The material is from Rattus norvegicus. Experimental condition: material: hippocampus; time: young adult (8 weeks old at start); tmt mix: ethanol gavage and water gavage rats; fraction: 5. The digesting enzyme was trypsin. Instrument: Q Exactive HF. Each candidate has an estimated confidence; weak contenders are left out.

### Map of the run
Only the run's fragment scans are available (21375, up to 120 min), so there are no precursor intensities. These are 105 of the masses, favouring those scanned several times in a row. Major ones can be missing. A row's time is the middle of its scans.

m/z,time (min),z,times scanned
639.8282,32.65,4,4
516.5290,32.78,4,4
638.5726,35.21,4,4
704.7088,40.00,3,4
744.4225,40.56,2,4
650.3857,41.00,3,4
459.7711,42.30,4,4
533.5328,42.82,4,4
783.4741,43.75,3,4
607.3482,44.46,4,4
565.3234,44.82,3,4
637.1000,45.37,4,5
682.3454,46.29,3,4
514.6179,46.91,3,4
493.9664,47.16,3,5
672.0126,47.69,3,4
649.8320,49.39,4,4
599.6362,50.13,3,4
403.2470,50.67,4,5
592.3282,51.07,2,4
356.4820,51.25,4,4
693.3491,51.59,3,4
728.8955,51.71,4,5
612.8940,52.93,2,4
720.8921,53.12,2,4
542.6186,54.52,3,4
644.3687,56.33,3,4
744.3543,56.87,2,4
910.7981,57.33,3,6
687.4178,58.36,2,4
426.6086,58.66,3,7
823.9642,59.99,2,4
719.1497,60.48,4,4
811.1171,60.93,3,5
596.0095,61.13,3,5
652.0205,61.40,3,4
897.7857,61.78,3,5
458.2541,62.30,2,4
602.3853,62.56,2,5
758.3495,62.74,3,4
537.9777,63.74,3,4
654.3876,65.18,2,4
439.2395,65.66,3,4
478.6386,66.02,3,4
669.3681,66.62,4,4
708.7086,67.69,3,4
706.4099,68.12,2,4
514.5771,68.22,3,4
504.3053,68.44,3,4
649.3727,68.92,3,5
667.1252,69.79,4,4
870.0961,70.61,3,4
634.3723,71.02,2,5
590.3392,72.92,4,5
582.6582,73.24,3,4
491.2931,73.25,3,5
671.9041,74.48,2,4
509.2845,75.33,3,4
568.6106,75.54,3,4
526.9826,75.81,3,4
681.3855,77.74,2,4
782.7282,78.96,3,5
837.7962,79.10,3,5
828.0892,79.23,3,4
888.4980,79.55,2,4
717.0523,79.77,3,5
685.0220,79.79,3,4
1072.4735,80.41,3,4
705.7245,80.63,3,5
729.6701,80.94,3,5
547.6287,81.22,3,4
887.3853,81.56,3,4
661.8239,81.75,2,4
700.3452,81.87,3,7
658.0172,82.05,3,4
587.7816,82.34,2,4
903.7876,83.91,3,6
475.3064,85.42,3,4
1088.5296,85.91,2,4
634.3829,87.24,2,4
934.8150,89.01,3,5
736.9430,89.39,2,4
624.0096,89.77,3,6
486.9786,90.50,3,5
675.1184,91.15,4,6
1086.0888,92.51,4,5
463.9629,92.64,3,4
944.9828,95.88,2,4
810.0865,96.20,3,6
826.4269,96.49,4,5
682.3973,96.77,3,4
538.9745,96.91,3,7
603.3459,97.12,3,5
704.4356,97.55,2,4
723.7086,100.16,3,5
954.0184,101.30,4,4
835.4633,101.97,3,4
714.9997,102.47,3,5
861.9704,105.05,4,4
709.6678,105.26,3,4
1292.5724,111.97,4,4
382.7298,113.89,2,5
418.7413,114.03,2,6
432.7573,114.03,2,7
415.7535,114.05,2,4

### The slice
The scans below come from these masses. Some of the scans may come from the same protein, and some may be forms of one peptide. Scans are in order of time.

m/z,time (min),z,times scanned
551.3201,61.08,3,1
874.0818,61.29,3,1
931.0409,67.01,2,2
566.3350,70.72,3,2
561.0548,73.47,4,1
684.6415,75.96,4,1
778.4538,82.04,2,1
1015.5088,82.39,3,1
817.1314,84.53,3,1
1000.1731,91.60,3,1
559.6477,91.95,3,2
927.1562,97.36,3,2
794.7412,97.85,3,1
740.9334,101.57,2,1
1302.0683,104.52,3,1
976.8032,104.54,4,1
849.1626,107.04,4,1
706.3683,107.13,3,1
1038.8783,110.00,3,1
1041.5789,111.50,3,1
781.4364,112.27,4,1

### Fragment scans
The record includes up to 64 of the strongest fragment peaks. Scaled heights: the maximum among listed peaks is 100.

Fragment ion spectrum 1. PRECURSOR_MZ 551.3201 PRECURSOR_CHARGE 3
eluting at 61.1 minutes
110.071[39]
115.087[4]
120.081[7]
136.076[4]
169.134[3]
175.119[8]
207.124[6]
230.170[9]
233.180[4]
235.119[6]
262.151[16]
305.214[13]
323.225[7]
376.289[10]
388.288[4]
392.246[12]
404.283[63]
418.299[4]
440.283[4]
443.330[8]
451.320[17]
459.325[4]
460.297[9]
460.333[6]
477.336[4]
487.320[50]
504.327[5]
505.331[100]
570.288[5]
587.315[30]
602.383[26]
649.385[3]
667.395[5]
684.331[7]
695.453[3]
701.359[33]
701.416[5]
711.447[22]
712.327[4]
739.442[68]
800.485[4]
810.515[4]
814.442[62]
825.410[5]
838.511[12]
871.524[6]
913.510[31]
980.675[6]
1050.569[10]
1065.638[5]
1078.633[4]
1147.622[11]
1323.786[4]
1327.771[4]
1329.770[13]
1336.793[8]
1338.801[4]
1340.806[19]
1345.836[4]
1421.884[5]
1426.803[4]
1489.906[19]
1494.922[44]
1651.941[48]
Proposed peptide: [+304.2071]-SLPHVINPVESR
Match confidence: 0.99
Source protein: GPI-anchor transamidase component PIGS (Pigs, Q5XI31)
Annotated peaks:
m/z 505.331: b2
m/z 739.442: b4
m/z 814.442: y7
m/z 487.320: b2-18
m/z 1651.941: p
m/z 110.071: immonium H
m/z 701.359: y6
m/z 913.510: y8
m/z 587.315: y5
m/z 602.383: b3
m/z 711.447: a4
m/z 262.151: y2
m/z 305.214: intact tag
m/z 392.246: b1
m/z 838.511: b5
m/z 1147.622: y10
m/z 1050.569: y9
m/z 175.119: y1
m/z 684.331: y6-17
m/z 235.119: int(PH)
m/z 207.124: int(PH-28)
m/z 570.288: y5-17
m/z 1065.638: b7
m/z 477.336: a2
m/z 810.515: a5

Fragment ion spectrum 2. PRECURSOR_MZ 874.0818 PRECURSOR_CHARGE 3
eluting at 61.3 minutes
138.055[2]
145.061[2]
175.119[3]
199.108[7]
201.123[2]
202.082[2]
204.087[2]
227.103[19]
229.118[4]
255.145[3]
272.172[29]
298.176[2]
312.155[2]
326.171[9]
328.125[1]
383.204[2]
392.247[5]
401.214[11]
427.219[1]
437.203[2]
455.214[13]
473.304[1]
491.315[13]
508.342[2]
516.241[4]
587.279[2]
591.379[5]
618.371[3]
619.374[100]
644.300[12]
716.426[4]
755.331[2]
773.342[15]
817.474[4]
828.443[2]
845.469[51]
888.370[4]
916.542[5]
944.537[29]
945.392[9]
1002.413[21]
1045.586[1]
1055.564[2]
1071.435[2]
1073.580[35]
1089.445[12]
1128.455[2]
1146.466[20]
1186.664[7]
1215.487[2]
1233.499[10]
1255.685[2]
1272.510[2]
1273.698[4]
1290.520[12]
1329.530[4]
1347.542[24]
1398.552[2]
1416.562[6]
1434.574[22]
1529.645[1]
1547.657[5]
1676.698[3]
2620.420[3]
Proposed peptide: [+304.2071]-SVQPEVELSGGSGSGGDEGADEPR
Match confidence: 0.99
Source protein: Neuron navigator 1 (Nav1, D4A5I4)
Annotated peaks:
m/z 619.374: b3
m/z 845.469: b5
m/z 1073.580: b7
m/z 272.172: y2
m/z 944.537: b6
m/z 1347.542: y15
m/z 1434.574: y16
m/z 1002.413: y10
m/z 1146.466: y12
m/z 227.103: int(PE)
m/z 773.342: y7
m/z 491.315: b2
m/z 455.214: int(PEVE)
m/z 1089.445: y11
m/z 1290.520: y14
m/z 644.300: y6
m/z 401.214: y3
m/z 1233.499: y13
m/z 326.171: int(PEV)
m/z 945.392: y9
m/z 199.108: int(PE-28)
m/z 1186.664: b8
m/z 1416.562: y16-18
m/z 392.247: b1
m/z 916.542: a6
m/z 1547.657: y17
m/z 591.379: a3
m/z 229.118: int(EV)
m/z 1329.530: y15-18
m/z 817.474: a5
m/z 888.370: y8
m/z 1273.698: b9
m/z 716.426: b4
m/z 516.241: y4
m/z 175.119: y1
m/z 255.145: y2-17
m/z 1676.698: y18
m/z 145.061: int(SG)
m/z 755.331: y7-18
m/z 1272.510: y14-18
m/z 1215.487: y13-18
m/z 201.123: int(LS)
m/z 1055.564: b7-18
m/z 587.279: y5
m/z 828.443: b5-17
m/z 1128.455: y12-18
m/z 1071.435: y11-18
m/z 202.082: int(SGG)
m/z 383.204: y3-18
m/z 1255.685: b9-18
m/z 473.304: b2-18
m/z 1045.586: a7
m/z 1529.645: y17-18

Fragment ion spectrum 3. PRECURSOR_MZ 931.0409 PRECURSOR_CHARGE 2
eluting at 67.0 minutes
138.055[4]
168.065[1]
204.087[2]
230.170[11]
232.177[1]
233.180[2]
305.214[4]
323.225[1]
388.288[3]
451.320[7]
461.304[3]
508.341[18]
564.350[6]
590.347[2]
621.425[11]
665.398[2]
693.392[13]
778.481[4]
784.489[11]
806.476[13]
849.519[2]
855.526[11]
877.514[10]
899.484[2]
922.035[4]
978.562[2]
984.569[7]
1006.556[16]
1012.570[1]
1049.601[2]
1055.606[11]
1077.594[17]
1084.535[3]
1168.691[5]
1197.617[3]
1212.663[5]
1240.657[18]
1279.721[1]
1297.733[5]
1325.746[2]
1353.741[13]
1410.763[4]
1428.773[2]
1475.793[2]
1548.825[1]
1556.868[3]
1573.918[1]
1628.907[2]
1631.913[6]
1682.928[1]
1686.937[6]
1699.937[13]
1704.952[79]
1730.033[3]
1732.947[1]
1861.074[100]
Proposed peptide: MK[+304.2071]EIAEAYLGK[+304.2071]
Match confidence: 0.99
Source protein: Heat shock cognate 71 kDa protein (Hspa8, P63018)
Annotated peaks:
m/z 1861.074: p
m/z 508.341: y2
m/z 1240.657: b8
m/z 1077.594: b7
m/z 1006.556: b6
m/z 693.392: b3
m/z 1353.741: b9
m/z 806.476: b4
m/z 855.526: y5
m/z 621.425: y3
m/z 784.489: y4
m/z 1055.606: y7
m/z 877.514: b5
m/z 984.569: y6
m/z 451.320: y1
m/z 564.350: b2
m/z 1168.691: y8
m/z 1297.733: y9
m/z 1212.663: a8
m/z 305.214: intact tag
m/z 1410.763: b10
m/z 922.035: p-18(2+)
m/z 778.481: a4
m/z 1730.033: y10
m/z 1049.601: a7
m/z 978.562: a6
m/z 1325.746: a9
m/z 849.519: a5
m/z 665.398: a3
m/z 1279.721: y9-18

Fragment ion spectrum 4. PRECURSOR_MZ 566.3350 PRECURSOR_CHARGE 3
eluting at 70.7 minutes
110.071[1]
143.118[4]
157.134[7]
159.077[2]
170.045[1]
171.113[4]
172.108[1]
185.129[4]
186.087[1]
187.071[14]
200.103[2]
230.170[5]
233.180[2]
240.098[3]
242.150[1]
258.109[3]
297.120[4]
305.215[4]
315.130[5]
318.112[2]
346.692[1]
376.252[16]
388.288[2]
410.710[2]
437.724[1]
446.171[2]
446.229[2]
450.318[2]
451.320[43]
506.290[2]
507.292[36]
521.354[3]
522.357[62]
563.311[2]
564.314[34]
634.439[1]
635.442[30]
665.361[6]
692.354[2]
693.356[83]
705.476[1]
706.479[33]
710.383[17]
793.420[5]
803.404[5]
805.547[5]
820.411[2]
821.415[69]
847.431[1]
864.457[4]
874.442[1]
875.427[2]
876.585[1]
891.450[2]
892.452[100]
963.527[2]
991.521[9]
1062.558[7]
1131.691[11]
Proposed peptide: [+304.2071]-AMGEQAVALAK[+304.2071]
Match confidence: 0.99
Source protein: a variant or close relative of Propionyl-CoA carboxylase alpha chain, mitochondrial (Pcca, P14882)
Annotated peaks:
m/z 892.452: b6
m/z 693.356: b4
m/z 821.415: b5
m/z 522.357: y2
m/z 451.320: y1
m/z 507.292: b2
m/z 564.314: b3
m/z 706.479: y4
m/z 635.442: y3
m/z 376.252: b1
m/z 187.071: int(GE)
m/z 991.521: b7
m/z 157.134: int(AL-28)
m/z 1062.558: b8
m/z 665.361: a4
m/z 315.130: int(GEQ)
m/z 805.547: y5
m/z 803.404: b5-18
m/z 793.420: a5
m/z 171.113: int(AV)
m/z 864.457: a6
m/z 305.215: intact tag
m/z 143.118: int(AV-28)
m/z 185.129: int(AL)
m/z 297.120: int(GEQ-18)
m/z 240.098: int(EQ-18)
m/z 258.109: int(EQ)
m/z 875.427: b6-17
m/z 446.171: int(MGEQ)
m/z 318.112: int(MGE)
m/z 200.103: int(QA)
m/z 159.077: int(GE-28)
m/z 963.527: a7
m/z 172.108: int(QA-28)
m/z 874.442: b6-18
m/z 876.585: y6
m/z 242.150: int(AVA)

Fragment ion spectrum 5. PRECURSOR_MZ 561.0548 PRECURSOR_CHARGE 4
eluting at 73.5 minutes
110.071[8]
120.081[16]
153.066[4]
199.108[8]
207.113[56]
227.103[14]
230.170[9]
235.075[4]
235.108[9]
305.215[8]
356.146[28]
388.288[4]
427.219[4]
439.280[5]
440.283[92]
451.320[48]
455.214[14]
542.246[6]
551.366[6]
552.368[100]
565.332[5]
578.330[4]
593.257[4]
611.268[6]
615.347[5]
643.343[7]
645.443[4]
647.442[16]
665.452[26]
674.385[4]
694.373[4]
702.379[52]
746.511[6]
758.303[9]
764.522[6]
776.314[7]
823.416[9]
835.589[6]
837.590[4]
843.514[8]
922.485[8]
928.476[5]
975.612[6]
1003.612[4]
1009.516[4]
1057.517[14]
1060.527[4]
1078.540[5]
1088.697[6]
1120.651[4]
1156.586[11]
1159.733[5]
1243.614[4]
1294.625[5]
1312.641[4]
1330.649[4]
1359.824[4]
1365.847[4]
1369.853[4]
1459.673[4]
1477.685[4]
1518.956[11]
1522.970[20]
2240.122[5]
Proposed peptide: [+304.2071]-SFYPEEVSSM[+15.9949]VLTK[+304.2071]
Match confidence: 0.99
Source protein: Heat shock cognate 71 kDa protein (Hspa8, P63018)
Annotated peaks:
m/z 552.368: y2
m/z 702.379: b3
m/z 451.320: y1
m/z 356.146: int(PEE)
m/z 665.452: y3
m/z 120.081: immonium F
m/z 647.442: y3-18
m/z 1057.517: b6
m/z 455.214: int(PEEV)
m/z 227.103: int(PE)
m/z 1156.586: b7
m/z 305.215: intact tag
m/z 199.108: int(PE-28)
m/z 764.522: y4
m/z 542.246: int(PEEVS)
m/z 746.511: y4-18
m/z 928.476: b5
m/z 674.385: a3
m/z 1477.685: b10
m/z 1330.649: b9
m/z 1312.641: b9-18
m/z 1459.673: b10-18
m/z 235.075: int(SM[+15.9949])
m/z 1243.614: b8

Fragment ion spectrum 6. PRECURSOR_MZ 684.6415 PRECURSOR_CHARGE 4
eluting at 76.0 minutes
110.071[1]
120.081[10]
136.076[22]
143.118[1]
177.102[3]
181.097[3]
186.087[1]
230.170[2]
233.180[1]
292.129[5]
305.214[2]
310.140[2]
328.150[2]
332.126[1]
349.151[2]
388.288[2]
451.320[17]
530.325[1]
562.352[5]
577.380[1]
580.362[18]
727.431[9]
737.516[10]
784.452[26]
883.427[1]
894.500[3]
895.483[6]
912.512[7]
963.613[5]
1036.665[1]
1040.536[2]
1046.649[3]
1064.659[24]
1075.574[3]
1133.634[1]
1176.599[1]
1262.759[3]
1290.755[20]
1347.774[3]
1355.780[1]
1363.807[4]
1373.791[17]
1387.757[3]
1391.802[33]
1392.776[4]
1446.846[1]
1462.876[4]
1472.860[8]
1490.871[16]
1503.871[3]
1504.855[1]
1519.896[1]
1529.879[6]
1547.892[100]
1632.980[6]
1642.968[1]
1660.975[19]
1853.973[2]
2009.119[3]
Proposed peptide: [+304.2071]-K[+304.2071]PETPETVGIYQGFEK[+304.2071]
Match confidence: 0.99
Source protein: Protein kinase C delta type (Prkcd, P09215)
Annotated peaks:
m/z 1547.892: b9
m/z 1391.802: b7
m/z 784.452: y4
m/z 1064.659: b4
m/z 136.076: immonium Y
m/z 1290.755: b6
m/z 1660.975: b10
m/z 580.362: y2
m/z 451.320: y1
m/z 1373.791: b7-18
m/z 1490.871: b8
m/z 737.516: b1
m/z 120.081: immonium F
m/z 727.431: y3
m/z 1472.860: b8-18
m/z 912.512: y5
m/z 1632.980: a10
m/z 895.483: y5-17
m/z 1529.879: b9-18
m/z 562.352: y2-18
m/z 292.129: int(YQ)
m/z 963.613: b3
m/z 1462.876: a8
m/z 1363.807: a7
m/z 2009.119: b13
m/z 894.500: y5-18
m/z 1075.574: y6
m/z 1262.759: a6
m/z 1046.649: b4-18
m/z 310.140: int(PET-18)
m/z 305.214: intact tag
m/z 349.151: int(YQG)
m/z 328.150: int(PET)
m/z 1036.665: a4
m/z 1519.896: a9
m/z 1642.968: b10-18
m/z 186.087: int(QG)

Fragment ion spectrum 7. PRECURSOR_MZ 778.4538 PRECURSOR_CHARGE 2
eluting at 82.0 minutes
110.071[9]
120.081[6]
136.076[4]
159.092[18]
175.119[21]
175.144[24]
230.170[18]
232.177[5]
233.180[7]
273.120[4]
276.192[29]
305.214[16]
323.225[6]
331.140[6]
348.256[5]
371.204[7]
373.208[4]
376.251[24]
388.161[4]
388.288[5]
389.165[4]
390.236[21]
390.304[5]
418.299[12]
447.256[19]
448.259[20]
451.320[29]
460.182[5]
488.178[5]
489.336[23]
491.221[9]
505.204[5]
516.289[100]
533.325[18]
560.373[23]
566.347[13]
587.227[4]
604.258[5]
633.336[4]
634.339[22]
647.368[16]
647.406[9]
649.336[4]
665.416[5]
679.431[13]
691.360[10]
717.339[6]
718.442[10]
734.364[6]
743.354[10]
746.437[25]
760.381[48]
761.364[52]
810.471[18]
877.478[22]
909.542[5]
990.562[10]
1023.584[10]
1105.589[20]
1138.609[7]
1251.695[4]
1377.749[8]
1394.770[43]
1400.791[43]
Proposed peptide: [+304.2071]-LDNVMLDK[+304.2071]
Match confidence: 0.99
Source protein: Protein kinase C delta type (Prkcd, P09215)
Annotated peaks:
m/z 451.320: y1
m/z 746.437: b4
m/z 877.478: b5
m/z 1105.589: b7
m/z 533.325: b2
m/z 810.471: y4
m/z 305.214: intact tag
m/z 647.368: b3
m/z 566.347: y2
m/z 679.431: y3
m/z 418.299: b1
m/z 1023.584: y6
m/z 990.562: b6
m/z 718.442: a4
m/z 1138.609: y7
m/z 390.304: a1
m/z 909.542: y5

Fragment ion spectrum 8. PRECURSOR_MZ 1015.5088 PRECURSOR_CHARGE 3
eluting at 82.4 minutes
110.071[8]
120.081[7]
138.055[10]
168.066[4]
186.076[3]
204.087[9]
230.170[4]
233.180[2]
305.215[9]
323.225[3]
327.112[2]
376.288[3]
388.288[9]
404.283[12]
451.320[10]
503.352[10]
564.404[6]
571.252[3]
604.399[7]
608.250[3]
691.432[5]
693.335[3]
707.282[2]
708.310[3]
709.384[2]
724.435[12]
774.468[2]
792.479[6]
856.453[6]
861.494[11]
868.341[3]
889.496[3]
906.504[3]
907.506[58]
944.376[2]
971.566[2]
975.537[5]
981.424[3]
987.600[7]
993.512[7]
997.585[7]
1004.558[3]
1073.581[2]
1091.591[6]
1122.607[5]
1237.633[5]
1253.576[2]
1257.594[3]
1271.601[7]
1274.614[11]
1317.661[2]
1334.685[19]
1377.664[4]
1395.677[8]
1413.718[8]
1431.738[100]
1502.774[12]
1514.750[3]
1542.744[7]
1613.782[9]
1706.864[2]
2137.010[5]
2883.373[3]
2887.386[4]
Proposed peptide: [+304.2071]-VVTSTDPSC[+57.0215]SGFAPPDFNHC[+57.0215]LK[+304.2071]
Match confidence: 0.99
Source protein: Solute carrier family 22 member 17 (Slc22a17, Q9P290)
Annotated peaks:
m/z 1431.738: y9
m/z 907.506: b6
m/z 1334.685: y8
m/z 1502.774: y10
m/z 404.283: b1
m/z 724.435: y3
m/z 861.494: y4
m/z 503.352: b2
m/z 451.320: y1
m/z 305.215: intact tag
m/z 1613.782: b13
m/z 110.071: immonium H
m/z 1413.718: y9-18
m/z 1395.677: b11
m/z 1542.744: b12
m/z 604.399: b3
m/z 120.081: immonium F
m/z 1091.591: b8
m/z 564.404: y2
m/z 792.479: b5
m/z 1122.607: y6
m/z 1237.633: y7
m/z 691.432: b4
m/z 975.537: y5
m/z 1377.664: b11-18
m/z 708.310: int(PPDFNH)
m/z 889.496: b6-18
m/z 1004.558: b7
m/z 1514.750: a12
m/z 376.288: a1
m/z 571.252: int(PPDFN)
m/z 1317.661: y8-17
m/z 1706.864: y12
m/z 774.468: b5-18
m/z 1073.581: b8-18

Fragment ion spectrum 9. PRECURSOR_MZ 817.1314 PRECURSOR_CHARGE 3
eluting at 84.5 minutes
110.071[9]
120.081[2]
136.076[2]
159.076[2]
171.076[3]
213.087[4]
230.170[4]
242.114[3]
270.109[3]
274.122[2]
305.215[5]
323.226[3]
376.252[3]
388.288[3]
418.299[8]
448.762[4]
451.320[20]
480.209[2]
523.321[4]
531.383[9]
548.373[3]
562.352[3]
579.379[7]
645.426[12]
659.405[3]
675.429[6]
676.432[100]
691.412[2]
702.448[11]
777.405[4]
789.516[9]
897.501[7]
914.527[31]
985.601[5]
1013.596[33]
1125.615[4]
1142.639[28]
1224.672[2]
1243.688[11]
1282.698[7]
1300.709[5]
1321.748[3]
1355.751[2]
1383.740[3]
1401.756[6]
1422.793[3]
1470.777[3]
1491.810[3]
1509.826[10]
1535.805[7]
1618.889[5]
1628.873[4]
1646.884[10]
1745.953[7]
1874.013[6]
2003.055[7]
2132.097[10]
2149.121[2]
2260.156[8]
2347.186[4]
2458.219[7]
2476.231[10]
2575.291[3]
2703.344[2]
Proposed peptide: [+304.2071]-LLNGPDVETGTSTAIPQK[+304.2071]
Match confidence: 0.99
Source protein: Putative divalent cation/proton antiporter TMEM165 (Tmem165, Q4V899)
Annotated peaks:
m/z 676.432: y3
m/z 1013.596: b7
m/z 914.527: b6
m/z 1142.639: b8
m/z 451.320: y1
m/z 645.426: b3
m/z 702.448: b4
m/z 1243.688: b9
m/z 531.383: b2
m/z 789.516: y4
m/z 418.299: b1
m/z 579.379: y2
m/z 897.501: b6-17
m/z 1282.698: b10-18
m/z 1401.756: b11
m/z 1300.709: b10
m/z 985.601: a7
m/z 305.215: intact tag
m/z 213.087: int(PD)
m/z 1125.615: b8-17
m/z 562.352: y2-17
m/z 1383.740: b11-18
m/z 1470.777: b12-18
m/z 270.109: int(GPD)
m/z 659.405: y3-17
m/z 159.076: int(TG)

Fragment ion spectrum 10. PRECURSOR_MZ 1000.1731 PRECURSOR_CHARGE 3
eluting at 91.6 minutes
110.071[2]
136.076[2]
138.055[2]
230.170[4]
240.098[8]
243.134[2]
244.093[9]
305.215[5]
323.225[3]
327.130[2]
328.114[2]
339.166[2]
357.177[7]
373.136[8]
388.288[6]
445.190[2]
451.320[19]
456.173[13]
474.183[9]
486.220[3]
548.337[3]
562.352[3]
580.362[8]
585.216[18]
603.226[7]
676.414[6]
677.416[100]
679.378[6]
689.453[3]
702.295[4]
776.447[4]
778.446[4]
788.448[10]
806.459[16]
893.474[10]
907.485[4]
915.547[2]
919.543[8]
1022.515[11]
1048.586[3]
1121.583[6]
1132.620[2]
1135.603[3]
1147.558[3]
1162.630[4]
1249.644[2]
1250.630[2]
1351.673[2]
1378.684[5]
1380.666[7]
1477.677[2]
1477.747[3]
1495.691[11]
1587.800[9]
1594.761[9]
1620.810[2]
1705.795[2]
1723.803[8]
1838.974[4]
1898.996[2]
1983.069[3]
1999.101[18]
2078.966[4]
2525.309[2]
Proposed peptide: [+42.0106]-SQDTEVDMK[+304.2071]DVELNELEPEK[+304.2071]
Match confidence: 0.99
Source protein: Amino acid transporter heavy chain SLC3A2 (Slc3a2, Q794F9)
Annotated peaks:
m/z 677.416: y3
m/z 451.320: y1
m/z 585.216: b5-18
m/z 806.459: y4
m/z 456.173: b4-18
m/z 1495.691: b10
m/z 788.448: y4-18
m/z 244.093: int(QD)
m/z 474.183: b4
m/z 1594.761: b11
m/z 240.098: b2-18
m/z 1723.803: b12
m/z 580.362: y2
m/z 919.543: y5
m/z 373.136: b3
m/z 1380.666: b9
m/z 357.177: int(ELN)
m/z 603.226: b5
m/z 679.378: int(DMK[+304.2071])
m/z 305.215: intact tag
m/z 702.295: b6
m/z 1162.630: y7
m/z 776.447: int(K[+304.2071]DVE)
m/z 778.446: int(VDMK[+304.2071])
m/z 486.220: int(ELNE)
m/z 562.352: y2-18
m/z 548.337: int(K[+304.2071]D)
m/z 1048.586: y6
m/z 445.190: int(DTEV)
m/z 339.166: int(ELN-18)
m/z 1705.795: b12-18
m/z 243.134: int(EL)
m/z 1477.677: b10-18

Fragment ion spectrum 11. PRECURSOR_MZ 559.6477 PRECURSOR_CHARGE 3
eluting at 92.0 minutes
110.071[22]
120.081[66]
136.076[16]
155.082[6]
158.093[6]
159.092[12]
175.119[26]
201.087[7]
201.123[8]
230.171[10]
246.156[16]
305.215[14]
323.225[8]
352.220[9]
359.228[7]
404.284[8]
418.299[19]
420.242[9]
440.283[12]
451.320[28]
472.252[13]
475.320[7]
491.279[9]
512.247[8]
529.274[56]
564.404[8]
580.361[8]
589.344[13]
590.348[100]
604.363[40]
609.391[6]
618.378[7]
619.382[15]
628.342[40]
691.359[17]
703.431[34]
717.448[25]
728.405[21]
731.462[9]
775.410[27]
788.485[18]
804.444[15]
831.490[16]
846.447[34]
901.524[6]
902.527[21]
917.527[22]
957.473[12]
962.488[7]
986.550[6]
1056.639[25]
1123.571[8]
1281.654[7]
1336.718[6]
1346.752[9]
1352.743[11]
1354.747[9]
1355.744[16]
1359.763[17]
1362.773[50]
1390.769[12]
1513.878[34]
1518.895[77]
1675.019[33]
Proposed peptide: [+304.2071]-IGDLQAFVGPEAR
Match confidence: 0.99
Source protein: Amino acid transporter heavy chain SLC3A2 (Slc3a2, Q794F9)
Annotated peaks:
m/z 590.348: b3
m/z 120.081: immonium F
m/z 529.274: y5
m/z 628.342: y6
m/z 703.431: b4
m/z 846.447: y8
m/z 775.410: y7
m/z 175.119: y1
m/z 902.527: b6
m/z 418.299: b1
m/z 831.490: b5
m/z 246.156: y2
m/z 305.215: intact tag
m/z 472.252: y4
m/z 957.473: y9-17
m/z 512.247: y5-17
m/z 201.087: int(EA)
m/z 475.320: b2
m/z 158.093: y1-17
m/z 155.082: int(GP)

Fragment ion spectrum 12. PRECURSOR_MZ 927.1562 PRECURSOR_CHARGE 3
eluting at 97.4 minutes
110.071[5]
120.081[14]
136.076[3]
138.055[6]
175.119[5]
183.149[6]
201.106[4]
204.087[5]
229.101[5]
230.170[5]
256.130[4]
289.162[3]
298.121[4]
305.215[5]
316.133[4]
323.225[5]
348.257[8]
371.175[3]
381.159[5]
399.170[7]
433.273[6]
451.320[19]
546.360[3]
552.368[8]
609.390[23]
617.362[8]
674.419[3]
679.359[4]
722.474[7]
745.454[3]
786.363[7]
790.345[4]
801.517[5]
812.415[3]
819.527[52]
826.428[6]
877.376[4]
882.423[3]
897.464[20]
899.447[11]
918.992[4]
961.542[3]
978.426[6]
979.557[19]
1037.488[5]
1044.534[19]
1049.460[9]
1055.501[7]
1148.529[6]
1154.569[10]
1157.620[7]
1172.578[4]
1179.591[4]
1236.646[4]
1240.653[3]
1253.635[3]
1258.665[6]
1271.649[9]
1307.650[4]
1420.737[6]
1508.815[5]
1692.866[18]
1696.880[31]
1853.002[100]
Proposed peptide: SPAVSTENISSVVPMSTLC[+57.0215]PLGTK[+304.2071]
Match confidence: 0.90
Source protein: RAS guanyl-releasing protein 1 (Rasgrp1, Q9R1K8)
Annotated peaks:
m/z 819.527: y5
m/z 609.390: y3
m/z 979.557: y6
m/z 451.320: y1
m/z 899.447: b9
m/z 1154.569: b12-18
m/z 1271.649: b13
m/z 552.368: y2
m/z 722.474: y4
m/z 1055.501: b11-18
m/z 786.363: b8
m/z 801.517: y5-18
m/z 305.215: intact tag
m/z 1508.815: y11
m/z 256.130: b3
m/z 1172.578: b12
m/z 298.121: int(PMS-18)
m/z 316.133: int(PMS)
m/z 1253.635: b13-18
m/z 371.175: int(LC[+57.0215]P)
m/z 882.423: b9-17
m/z 961.542: y6-18

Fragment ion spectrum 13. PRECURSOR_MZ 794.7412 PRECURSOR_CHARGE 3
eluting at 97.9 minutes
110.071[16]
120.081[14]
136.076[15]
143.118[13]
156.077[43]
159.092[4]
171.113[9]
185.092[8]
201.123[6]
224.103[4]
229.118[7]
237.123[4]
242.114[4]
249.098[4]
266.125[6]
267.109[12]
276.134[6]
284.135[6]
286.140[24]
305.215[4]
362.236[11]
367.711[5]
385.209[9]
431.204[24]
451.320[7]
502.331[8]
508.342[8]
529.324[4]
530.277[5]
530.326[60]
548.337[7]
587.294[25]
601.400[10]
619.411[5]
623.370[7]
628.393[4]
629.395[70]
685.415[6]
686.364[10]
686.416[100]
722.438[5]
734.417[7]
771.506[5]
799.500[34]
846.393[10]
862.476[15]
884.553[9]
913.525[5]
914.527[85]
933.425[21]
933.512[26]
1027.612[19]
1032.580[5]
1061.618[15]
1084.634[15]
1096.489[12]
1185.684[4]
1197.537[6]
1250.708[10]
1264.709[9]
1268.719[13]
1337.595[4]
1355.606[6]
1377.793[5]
Proposed peptide: [+304.2071]-GPAVGIDLGTTYSC[+57.0215]VGVFQH
Match confidence: 0.99
Source protein: Heat shock cognate 71 kDa protein (Hspa8, P63018)
Annotated peaks:
m/z 686.416: b5
m/z 914.527: b7
m/z 629.395: b4
m/z 530.326: b3
m/z 156.077: y1
m/z 799.500: b6
m/z 587.294: y5
m/z 286.140: int(GID)
m/z 431.204: y3
m/z 933.425: y8
m/z 1027.612: b8
m/z 110.071: immonium H
m/z 136.076: immonium Y
m/z 1084.634: b9
m/z 120.081: immonium F
m/z 1268.719: b11-18
m/z 143.118: int(AV-28)
m/z 267.109: y2-17
m/z 1096.489: y9
m/z 362.236: b1
m/z 601.400: a4
m/z 686.364: y6
m/z 846.393: y7
m/z 171.113: int(AV)
m/z 385.209: int(VGID)
m/z 502.331: a3
m/z 229.118: int(ID)
m/z 201.123: int(ID-28)
m/z 276.134: int(FQ)
m/z 284.135: y2
m/z 266.125: y2-18
m/z 1355.606: y12
m/z 1197.537: y10
m/z 771.506: a6
m/z 530.277: y4
m/z 1185.684: b10
m/z 305.215: intact tag
m/z 1337.595: y12-18

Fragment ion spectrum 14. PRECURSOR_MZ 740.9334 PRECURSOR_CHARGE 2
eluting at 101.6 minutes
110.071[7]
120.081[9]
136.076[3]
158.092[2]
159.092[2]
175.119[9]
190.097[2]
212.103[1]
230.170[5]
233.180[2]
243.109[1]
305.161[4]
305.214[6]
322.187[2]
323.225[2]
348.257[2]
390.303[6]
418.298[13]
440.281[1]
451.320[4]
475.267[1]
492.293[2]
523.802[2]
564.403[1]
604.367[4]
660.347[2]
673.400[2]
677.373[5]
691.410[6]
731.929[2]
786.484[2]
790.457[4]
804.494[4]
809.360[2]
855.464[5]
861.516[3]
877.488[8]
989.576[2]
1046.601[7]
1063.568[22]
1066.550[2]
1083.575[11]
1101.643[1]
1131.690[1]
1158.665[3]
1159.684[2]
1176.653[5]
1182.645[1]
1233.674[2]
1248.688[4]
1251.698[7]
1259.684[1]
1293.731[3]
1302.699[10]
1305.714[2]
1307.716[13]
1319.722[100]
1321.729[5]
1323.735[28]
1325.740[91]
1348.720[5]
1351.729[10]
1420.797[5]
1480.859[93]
Proposed peptide: [+304.2071]-LWSLGQGIFR
Match confidence: 0.99
Source protein: Reticulon-4 receptor-like 1 (Rtn4rl1, Q80WD0)
Annotated peaks:
m/z 1480.859: p
m/z 1063.568: y9
m/z 418.298: b1
m/z 175.119: y1
m/z 120.081: immonium F
m/z 877.488: y8
m/z 1046.601: b7
m/z 305.214: intact tag
m/z 691.410: b3
m/z 390.303: a1
m/z 677.373: y6
m/z 305.161: y2-17
m/z 790.457: y7
m/z 804.494: b4
m/z 861.516: b5
m/z 989.576: b6
m/z 1159.684: b8
m/z 159.092: immonium W
m/z 673.400: b3-18
m/z 492.293: y4
m/z 731.929: p-18(2+)
m/z 158.092: y1-17
m/z 660.347: y6-17
m/z 786.484: b4-18
m/z 322.187: y2
m/z 475.267: y4-17
m/z 1131.690: a8
m/z 243.109: int(GQG)

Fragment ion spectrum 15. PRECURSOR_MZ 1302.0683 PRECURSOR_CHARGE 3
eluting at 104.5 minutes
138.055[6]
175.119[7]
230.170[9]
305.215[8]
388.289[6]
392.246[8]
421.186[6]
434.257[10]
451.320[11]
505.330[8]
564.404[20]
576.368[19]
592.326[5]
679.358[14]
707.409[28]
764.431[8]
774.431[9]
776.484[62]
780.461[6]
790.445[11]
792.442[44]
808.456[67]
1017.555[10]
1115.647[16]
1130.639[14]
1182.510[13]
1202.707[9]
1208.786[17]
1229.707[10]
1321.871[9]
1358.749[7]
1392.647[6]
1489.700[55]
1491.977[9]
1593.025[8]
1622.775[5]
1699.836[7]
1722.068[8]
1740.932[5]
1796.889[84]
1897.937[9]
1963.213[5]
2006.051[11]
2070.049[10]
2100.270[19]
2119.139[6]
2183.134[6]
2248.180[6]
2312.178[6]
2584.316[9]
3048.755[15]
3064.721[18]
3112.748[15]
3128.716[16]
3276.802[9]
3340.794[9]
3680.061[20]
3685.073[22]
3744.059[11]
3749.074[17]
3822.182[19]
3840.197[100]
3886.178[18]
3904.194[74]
Proposed peptide: [+304.2071]-EASSLPQLVEM[+15.9949]IADHQIETGLLK[+304.2071]PDLK[+304.2071]
Match confidence: 0.99
Source protein: Electrogenic sodium bicarbonate cotransporter 1 (Slc4a4, Q9JI66)
Annotated peaks:
m/z 3904.194: p
m/z 776.484: y4
m/z 792.442: b5
m/z 564.404: y2
m/z 2100.270: y13
m/z 3064.721: b23-64
m/z 1208.786: y5
m/z 3128.716: b23
m/z 3112.748: y22
m/z 3048.755: y22-64
m/z 679.358: b4
m/z 1130.639: b8
m/z 451.320: y1
m/z 2006.051: b16-64
m/z 2070.049: b16
m/z 1017.555: b7
m/z 1229.707: b9
m/z 434.257: b1
m/z 3276.802: b25-64
m/z 774.431: b5-18
m/z 1491.977: y8
m/z 1321.871: y6
m/z 3340.794: b25
m/z 1593.025: y9
m/z 305.215: intact tag
m/z 1722.068: y10
m/z 1358.749: b10
m/z 2248.180: b18-64
m/z 2119.139: b17-64
m/z 2312.178: b18
m/z 2183.134: b17
m/z 592.326: b3
m/z 1963.213: y12
m/z 1740.932: b14-64

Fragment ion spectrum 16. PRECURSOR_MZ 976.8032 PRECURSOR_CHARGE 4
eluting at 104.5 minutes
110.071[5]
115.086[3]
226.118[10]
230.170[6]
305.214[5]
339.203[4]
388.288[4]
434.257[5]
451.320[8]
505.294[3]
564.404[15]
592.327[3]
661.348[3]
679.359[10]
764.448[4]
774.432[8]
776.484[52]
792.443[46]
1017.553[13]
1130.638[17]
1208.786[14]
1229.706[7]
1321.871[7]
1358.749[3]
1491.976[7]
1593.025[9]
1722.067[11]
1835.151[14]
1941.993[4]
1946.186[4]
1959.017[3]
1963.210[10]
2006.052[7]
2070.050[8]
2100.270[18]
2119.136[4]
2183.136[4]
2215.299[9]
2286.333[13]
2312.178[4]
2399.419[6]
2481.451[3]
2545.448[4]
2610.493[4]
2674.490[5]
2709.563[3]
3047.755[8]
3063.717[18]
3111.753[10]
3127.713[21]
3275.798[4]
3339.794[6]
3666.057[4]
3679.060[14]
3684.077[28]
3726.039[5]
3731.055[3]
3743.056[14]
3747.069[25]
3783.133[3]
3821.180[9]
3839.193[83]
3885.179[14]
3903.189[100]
The same neutral mass as scan 15, at another charge and at about the same time. The peaks in common include that scan's y4, y5, y6, y8, y9, y10, y12 and y13.
Proposed peptide: [+304.2071]-EASSLPQLVEM[+15.9949]IADHQIETGLLK[+304.2071]PDLK[+304.2071]
Match confidence: 0.99
Source protein: Electrogenic sodium bicarbonate cotransporter 1 (Slc4a4, Q9JI66)
Annotated peaks:
m/z 776.484: y4
m/z 792.443: b5
m/z 2100.270: y13
m/z 1130.638: b8
m/z 564.404: y2
m/z 1835.151: y11
m/z 1208.786: y5
m/z 1017.553: b7
m/z 2286.333: y15
m/z 1722.067: y10
m/z 679.359: b4
m/z 1963.210: y12
m/z 226.118: int(PQ)
m/z 1593.025: y9
m/z 2215.299: y14
m/z 774.432: b5-18
m/z 2070.050: b16
m/z 451.320: y1
m/z 1321.871: y6
m/z 1229.706: b9
m/z 2006.052: b16-64
m/z 1491.976: y8
m/z 2399.419: y16
m/z 434.257: b1
m/z 305.214: intact tag
m/z 110.071: immonium H
m/z 339.203: int(LPQ)
m/z 764.448: a5
m/z 2119.136: b17-64
m/z 1946.186: y12-17
m/z 2183.136: b17
m/z 1941.993: b15
m/z 2312.178: b18
m/z 592.327: b3
m/z 505.294: b2
m/z 1358.749: b10
m/z 661.348: b4-18

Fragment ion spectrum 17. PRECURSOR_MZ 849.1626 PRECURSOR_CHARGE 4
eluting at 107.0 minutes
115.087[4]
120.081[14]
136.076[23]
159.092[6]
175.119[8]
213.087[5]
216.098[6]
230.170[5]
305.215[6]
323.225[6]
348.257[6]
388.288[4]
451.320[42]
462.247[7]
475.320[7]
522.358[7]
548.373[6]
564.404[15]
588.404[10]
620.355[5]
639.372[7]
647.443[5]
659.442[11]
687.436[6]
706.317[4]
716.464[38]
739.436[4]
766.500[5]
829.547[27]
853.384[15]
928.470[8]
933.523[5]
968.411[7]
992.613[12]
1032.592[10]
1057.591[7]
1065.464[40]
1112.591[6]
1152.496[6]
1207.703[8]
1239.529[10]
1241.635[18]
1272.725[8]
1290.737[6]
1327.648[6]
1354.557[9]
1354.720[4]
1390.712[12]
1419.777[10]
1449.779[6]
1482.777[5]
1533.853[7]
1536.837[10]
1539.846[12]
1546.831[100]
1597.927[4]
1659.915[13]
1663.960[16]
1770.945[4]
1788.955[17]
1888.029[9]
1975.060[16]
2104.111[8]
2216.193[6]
Proposed peptide: [+304.2071]-AVLAGIYNTTELVMMQDSSPDFEDTWR
Match confidence: 0.99
Source protein: Ubiquinone biosynthesis protein COQ9, mitochondrial (Coq9, Q68FT1)
Annotated peaks:
m/z 1065.464: y8
m/z 716.464: b5
m/z 829.547: b6
m/z 136.076: immonium Y
m/z 853.384: y6
m/z 120.081: immonium F
m/z 992.613: b7
m/z 659.442: b4
m/z 1419.777: b11-18
m/z 1239.529: y10
m/z 588.404: b3
m/z 1354.557: y11
m/z 1207.703: b9
m/z 175.119: y1
m/z 475.320: b2
m/z 1533.853: b12-17
m/z 968.411: y7
m/z 462.247: y3
m/z 305.215: intact tag
m/z 1152.496: y9
m/z 348.257: a1
m/z 159.092: immonium W
m/z 1290.737: b10-18
m/z 706.317: y5

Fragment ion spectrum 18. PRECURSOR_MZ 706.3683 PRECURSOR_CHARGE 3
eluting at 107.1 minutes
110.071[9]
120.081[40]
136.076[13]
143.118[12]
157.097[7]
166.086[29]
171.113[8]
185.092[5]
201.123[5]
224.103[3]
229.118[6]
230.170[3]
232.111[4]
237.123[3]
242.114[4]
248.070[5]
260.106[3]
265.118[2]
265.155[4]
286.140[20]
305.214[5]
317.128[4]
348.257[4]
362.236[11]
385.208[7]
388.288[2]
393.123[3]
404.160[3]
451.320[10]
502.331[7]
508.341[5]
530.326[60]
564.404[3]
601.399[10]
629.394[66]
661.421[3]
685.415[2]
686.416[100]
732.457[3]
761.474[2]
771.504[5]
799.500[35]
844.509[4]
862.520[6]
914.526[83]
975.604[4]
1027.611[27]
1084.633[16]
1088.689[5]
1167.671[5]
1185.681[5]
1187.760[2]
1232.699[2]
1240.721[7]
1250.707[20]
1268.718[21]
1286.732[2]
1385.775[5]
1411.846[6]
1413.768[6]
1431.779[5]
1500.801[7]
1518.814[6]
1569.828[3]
Against scan 13, the neutral mass is about 265.12 Da lighter. Shared peaks include that scan's b3, b4, b5, b6, b7, b8, b9 and b10. Shifted by that mass: that scan's y3 to 166.086 (y1 here), y4 to 265.155 (y2 here).
Proposed peptide: [+304.2071]-GPAVGIDLGTTYSC[+57.0215]VGVF
Match confidence: 0.99
Source protein: Heat shock cognate 71 kDa protein (Hspa8, P63018)
Annotated peaks:
m/z 686.416: b5
m/z 914.526: b7
m/z 629.394: b4
m/z 530.326: b3
m/z 120.081: immonium F
m/z 799.500: b6
m/z 166.086: y1
m/z 1027.611: b8
m/z 1268.718: b11-18
m/z 286.140: int(GID)
m/z 1084.633: b9
m/z 136.076: immonium Y
m/z 143.118: int(AV-28)
m/z 362.236: b1
m/z 601.399: a4
m/z 171.113: int(AV)
m/z 385.208: int(VGID)
m/z 502.331: a3
m/z 157.097: int(VG)
m/z 229.118: int(ID)
m/z 1518.814: b13-18
m/z 1185.681: b10
m/z 1167.671: b10-18
m/z 1431.779: b12-18
m/z 771.504: a6
m/z 248.070: int(SC[+57.0215])
m/z 201.123: int(ID-28)
m/z 305.214: intact tag
m/z 317.128: int(C[+57.0215]VG)
m/z 265.155: y2
m/z 232.111: int(C[+57.0215]V-28)
m/z 260.106: int(C[+57.0215]V)
m/z 404.160: int(SC[+57.0215]VG)
m/z 237.123: int(TY-28)
m/z 265.118: int(TY)
m/z 1286.732: b11

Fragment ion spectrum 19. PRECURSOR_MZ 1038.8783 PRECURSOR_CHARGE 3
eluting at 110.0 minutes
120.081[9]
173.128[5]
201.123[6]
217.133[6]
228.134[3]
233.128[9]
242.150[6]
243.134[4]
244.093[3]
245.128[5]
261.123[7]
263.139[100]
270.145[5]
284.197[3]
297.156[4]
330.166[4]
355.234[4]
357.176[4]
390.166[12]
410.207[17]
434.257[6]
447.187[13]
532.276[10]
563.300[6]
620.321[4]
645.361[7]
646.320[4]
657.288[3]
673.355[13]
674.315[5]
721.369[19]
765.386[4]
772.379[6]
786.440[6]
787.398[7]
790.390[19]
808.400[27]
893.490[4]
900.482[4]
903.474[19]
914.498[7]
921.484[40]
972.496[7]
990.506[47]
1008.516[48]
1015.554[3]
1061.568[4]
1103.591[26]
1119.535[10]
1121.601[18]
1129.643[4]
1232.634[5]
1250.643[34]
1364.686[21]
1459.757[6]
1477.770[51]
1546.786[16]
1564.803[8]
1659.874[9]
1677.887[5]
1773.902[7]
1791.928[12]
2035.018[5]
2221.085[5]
Proposed peptide: [+304.2071]-EEGTSLSLENLSLNPYEGLLLQFPF
Match confidence: 0.99
Source protein: Amino acid transporter heavy chain SLC3A2 (Slc3a2, Q794F9)
Annotated peaks:
m/z 263.139: y2
m/z 1477.770: b11
m/z 1008.516: b7
m/z 990.506: b7-18
m/z 921.484: b6
m/z 1250.643: b9
m/z 808.400: b5
m/z 1103.591: b8-18
m/z 1364.686: b10
m/z 721.369: b4
m/z 790.390: b5-18
m/z 903.474: b6-18
m/z 1121.601: b8
m/z 410.207: y3
m/z 1546.786: b12-18
m/z 673.355: int(PYEGLL)
m/z 447.187: int(PYEG)
m/z 390.166: int(PYE)
m/z 1791.928: b14
m/z 1659.874: b13-18
m/z 120.081: immonium F
m/z 233.128: int(PY-28)
m/z 1564.803: b12
m/z 261.123: int(PY)
m/z 434.257: b1
m/z 1459.757: b11-18
m/z 201.123: int(SL)
m/z 242.150: int(LQ)
m/z 563.300: b2
m/z 173.128: int(SL-28)
m/z 1232.634: b9-18
m/z 2035.018: b16-17
m/z 1677.887: b13
m/z 245.128: y2-18
m/z 2221.085: b18-17
m/z 357.176: int(LEN)
m/z 620.321: b3
m/z 893.490: a6
m/z 243.134: int(LE)
m/z 355.234: int(LLQ)
m/z 330.166: int(SLE)
m/z 228.134: int(NL)
m/z 284.197: int(GLL)
m/z 244.093: int(EN)

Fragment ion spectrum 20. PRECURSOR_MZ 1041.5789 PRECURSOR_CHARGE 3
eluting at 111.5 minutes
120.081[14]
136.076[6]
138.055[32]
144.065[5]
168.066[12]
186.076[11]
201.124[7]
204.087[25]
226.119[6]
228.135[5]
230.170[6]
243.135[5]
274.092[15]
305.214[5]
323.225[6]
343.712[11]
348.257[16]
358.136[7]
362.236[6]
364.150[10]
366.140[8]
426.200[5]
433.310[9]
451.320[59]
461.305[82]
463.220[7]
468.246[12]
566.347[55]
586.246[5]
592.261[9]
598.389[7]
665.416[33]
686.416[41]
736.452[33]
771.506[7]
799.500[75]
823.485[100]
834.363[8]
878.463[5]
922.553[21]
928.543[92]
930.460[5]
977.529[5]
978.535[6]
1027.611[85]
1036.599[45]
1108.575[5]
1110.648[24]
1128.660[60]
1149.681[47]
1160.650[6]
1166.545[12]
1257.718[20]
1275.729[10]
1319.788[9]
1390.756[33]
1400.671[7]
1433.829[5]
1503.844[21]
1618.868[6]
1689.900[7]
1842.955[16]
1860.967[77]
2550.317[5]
Proposed peptide: [+304.2071]-GVPQIEVTFDIDANGILNVSAVDK[+304.2071]
Match confidence: 0.99
Source protein: Heat shock cognate 71 kDa protein (Hspa8, P63018)
Annotated peaks:
m/z 823.485: y5
m/z 928.543: b6
m/z 1027.611: b7
m/z 461.305: b2
m/z 1860.967: b15
m/z 799.500: b5
m/z 1128.660: b8
m/z 451.320: y1
m/z 566.347: y2
m/z 1149.681: y8
m/z 1036.599: y7
m/z 686.416: b4
m/z 665.416: y3
m/z 1390.756: b10
m/z 736.452: y4
m/z 1110.648: b8-18
m/z 1503.844: b11
m/z 922.553: y6
m/z 1257.718: b9-18
m/z 1842.955: b15-18
m/z 120.081: immonium F
m/z 468.246: int(PQIE)
m/z 364.150: int(TFD)
m/z 1275.729: b9
m/z 1319.788: y10
m/z 433.310: a2
m/z 201.124: int(VT)
m/z 358.136: int(DANG)
m/z 771.506: a5
m/z 1689.900: b13
m/z 463.220: int(VTFD)
m/z 226.119: int(PQ)
m/z 362.236: b1
m/z 1618.868: b12
m/z 305.214: intact tag
m/z 243.135: int(IE)
m/z 228.135: int(LN)
m/z 1433.829: y11

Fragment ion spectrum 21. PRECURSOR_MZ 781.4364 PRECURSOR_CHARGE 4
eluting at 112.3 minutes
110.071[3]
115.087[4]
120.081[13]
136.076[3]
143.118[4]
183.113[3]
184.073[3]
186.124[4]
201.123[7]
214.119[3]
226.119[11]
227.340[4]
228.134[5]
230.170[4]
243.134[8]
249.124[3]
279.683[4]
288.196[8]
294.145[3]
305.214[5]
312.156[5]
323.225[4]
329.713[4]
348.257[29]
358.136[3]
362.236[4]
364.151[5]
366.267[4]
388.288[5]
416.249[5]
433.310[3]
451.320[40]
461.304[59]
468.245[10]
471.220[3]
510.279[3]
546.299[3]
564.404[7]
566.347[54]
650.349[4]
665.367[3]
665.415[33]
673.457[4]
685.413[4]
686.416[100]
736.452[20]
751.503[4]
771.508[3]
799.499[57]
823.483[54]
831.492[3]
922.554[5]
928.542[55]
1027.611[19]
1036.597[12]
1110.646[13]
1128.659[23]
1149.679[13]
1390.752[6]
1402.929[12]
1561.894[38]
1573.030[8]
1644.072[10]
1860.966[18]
Same neutral mass as scan 20, in a different charge state. The peaks in common include scan 20's y1, y2, y3, y4, y5, y6, y7 and y8.
Proposed peptide: [+304.2071]-GVPQIEVTFDIDANGILNVSAVDK[+304.2071]
Match confidence: 0.99
Source protein: Heat shock cognate 71 kDa protein (Hspa8, P63018)
Annotated peaks:
m/z 686.416: b4
m/z 461.304: b2
m/z 799.499: b5
m/z 928.542: b6
m/z 566.347: y2
m/z 823.483: y5
m/z 451.320: y1
m/z 665.415: y3
m/z 1128.659: b8
m/z 736.452: y4
m/z 1027.611: b7
m/z 1860.966: b15
m/z 120.081: immonium F
m/z 1110.646: b8-18
m/z 1149.679: y8
m/z 1036.597: y7
m/z 226.119: int(PQ)
m/z 468.245: int(PQIE)
m/z 243.134: int(IE)
m/z 201.123: int(VT)
m/z 1390.752: b10
m/z 364.151: int(TFD)
m/z 228.134: int(LN)
m/z 922.554: y6
m/z 305.214: intact tag
m/z 186.124: int(NV-28)
m/z 362.236: b1
m/z 183.113: int(VT-18)
m/z 433.310: a2
m/z 214.119: int(NV)
m/z 771.508: a5
m/z 358.136: int(DANG)
m/z 249.124: int(TF)

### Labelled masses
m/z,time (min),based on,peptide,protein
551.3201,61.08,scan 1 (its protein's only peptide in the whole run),[+304.2071]-SLPHVINPVESR,Pigs (rests on one peptide)
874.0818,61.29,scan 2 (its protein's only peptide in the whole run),[+304.2071]-SVQPEVELSGGSGSGGDEGADEPR,Nav1 (rests on one peptide)
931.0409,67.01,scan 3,MK[+304.2071]EIAEAYLGK[+304.2071],Hspa8
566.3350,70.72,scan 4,[+304.2071]-AMGEQAVALAK[+304.2071],a variant or close relative of Pcca
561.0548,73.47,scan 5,[+304.2071]-SFYPEEVSSM[+15.9949]VLTK[+304.2071],Hspa8
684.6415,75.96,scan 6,[+304.2071]-K[+304.2071]PETPETVGIYQGFEK[+304.2071],Prkcd
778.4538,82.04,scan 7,[+304.2071]-LDNVMLDK[+304.2071],Prkcd
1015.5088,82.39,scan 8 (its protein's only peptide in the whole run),[+304.2071]-VVTSTDPSC[+57.0215]SGFAPPDFNHC[+57.0215]LK[+304.2071],Slc22a17 (rests on one peptide)
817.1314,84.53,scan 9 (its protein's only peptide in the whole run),[+304.2071]-LLNGPDVETGTSTAIPQK[+304.2071],Tmem165 (rests on one peptide)
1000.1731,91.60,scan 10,[+42.0106]-SQDTEVDMK[+304.2071]DVELNELEPEK[+304.2071],Slc3a2
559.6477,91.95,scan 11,[+304.2071]-IGDLQAFVGPEAR,Slc3a2
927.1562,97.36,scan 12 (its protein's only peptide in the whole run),SPAVSTENISSVVPMSTLC[+57.0215]PLGTK[+304.2071],Rasgrp1 (rests on one peptide)
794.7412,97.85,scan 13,[+304.2071]-GPAVGIDLGTTYSC[+57.0215]VGVFQH,Hspa8
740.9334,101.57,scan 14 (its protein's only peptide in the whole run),[+304.2071]-LWSLGQGIFR,Rtn4rl1 (rests on one peptide)
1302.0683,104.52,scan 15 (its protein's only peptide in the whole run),[+304.2071]-EASSLPQLVEM[+15.9949]IADHQIETGLLK[+304.2071]PDLK[+304.2071],Slc4a4 (rests on one peptide)
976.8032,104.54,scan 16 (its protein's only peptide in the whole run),[+304.2071]-EASSLPQLVEM[+15.9949]IADHQIETGLLK[+304.2071]PDLK[+304.2071],Slc4a4 (rests on one peptide)
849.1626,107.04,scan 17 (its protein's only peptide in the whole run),[+304.2071]-AVLAGIYNTTELVMMQDSSPDFEDTWR,Coq9 (rests on one peptide)
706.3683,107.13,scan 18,[+304.2071]-GPAVGIDLGTTYSC[+57.0215]VGVF,Hspa8
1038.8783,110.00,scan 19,[+304.2071]-EEGTSLSLENLSLNPYEGLLLQFPF,Slc3a2
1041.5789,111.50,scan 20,[+304.2071]-GVPQIEVTFDIDANGILNVSAVDK[+304.2071],Hspa8
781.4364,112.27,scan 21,[+304.2071]-GVPQIEVTFDIDANGILNVSAVDK[+304.2071],Hspa8

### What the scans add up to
- Scans 3, 5, 13, 18, 20 and 21: 5 peptides of Heat shock cognate 71 kDa protein (Hspa8, P63018). These scans cover residues 4-23, 113-137 and 470-493 of its 646 residues.
- Scans 6 and 7: 2 peptides of Protein kinase C delta type (Prkcd, P09215). These scans cover residues 301-316 and 474-481 of its 673 residues.
- Scans 10, 11 and 19: 3 peptides of Amino acid transporter heavy chain SLC3A2 (Slc3a2, Q794F9). These scans cover residues 2-21, 120-132 and 501-525 of its 527 residues.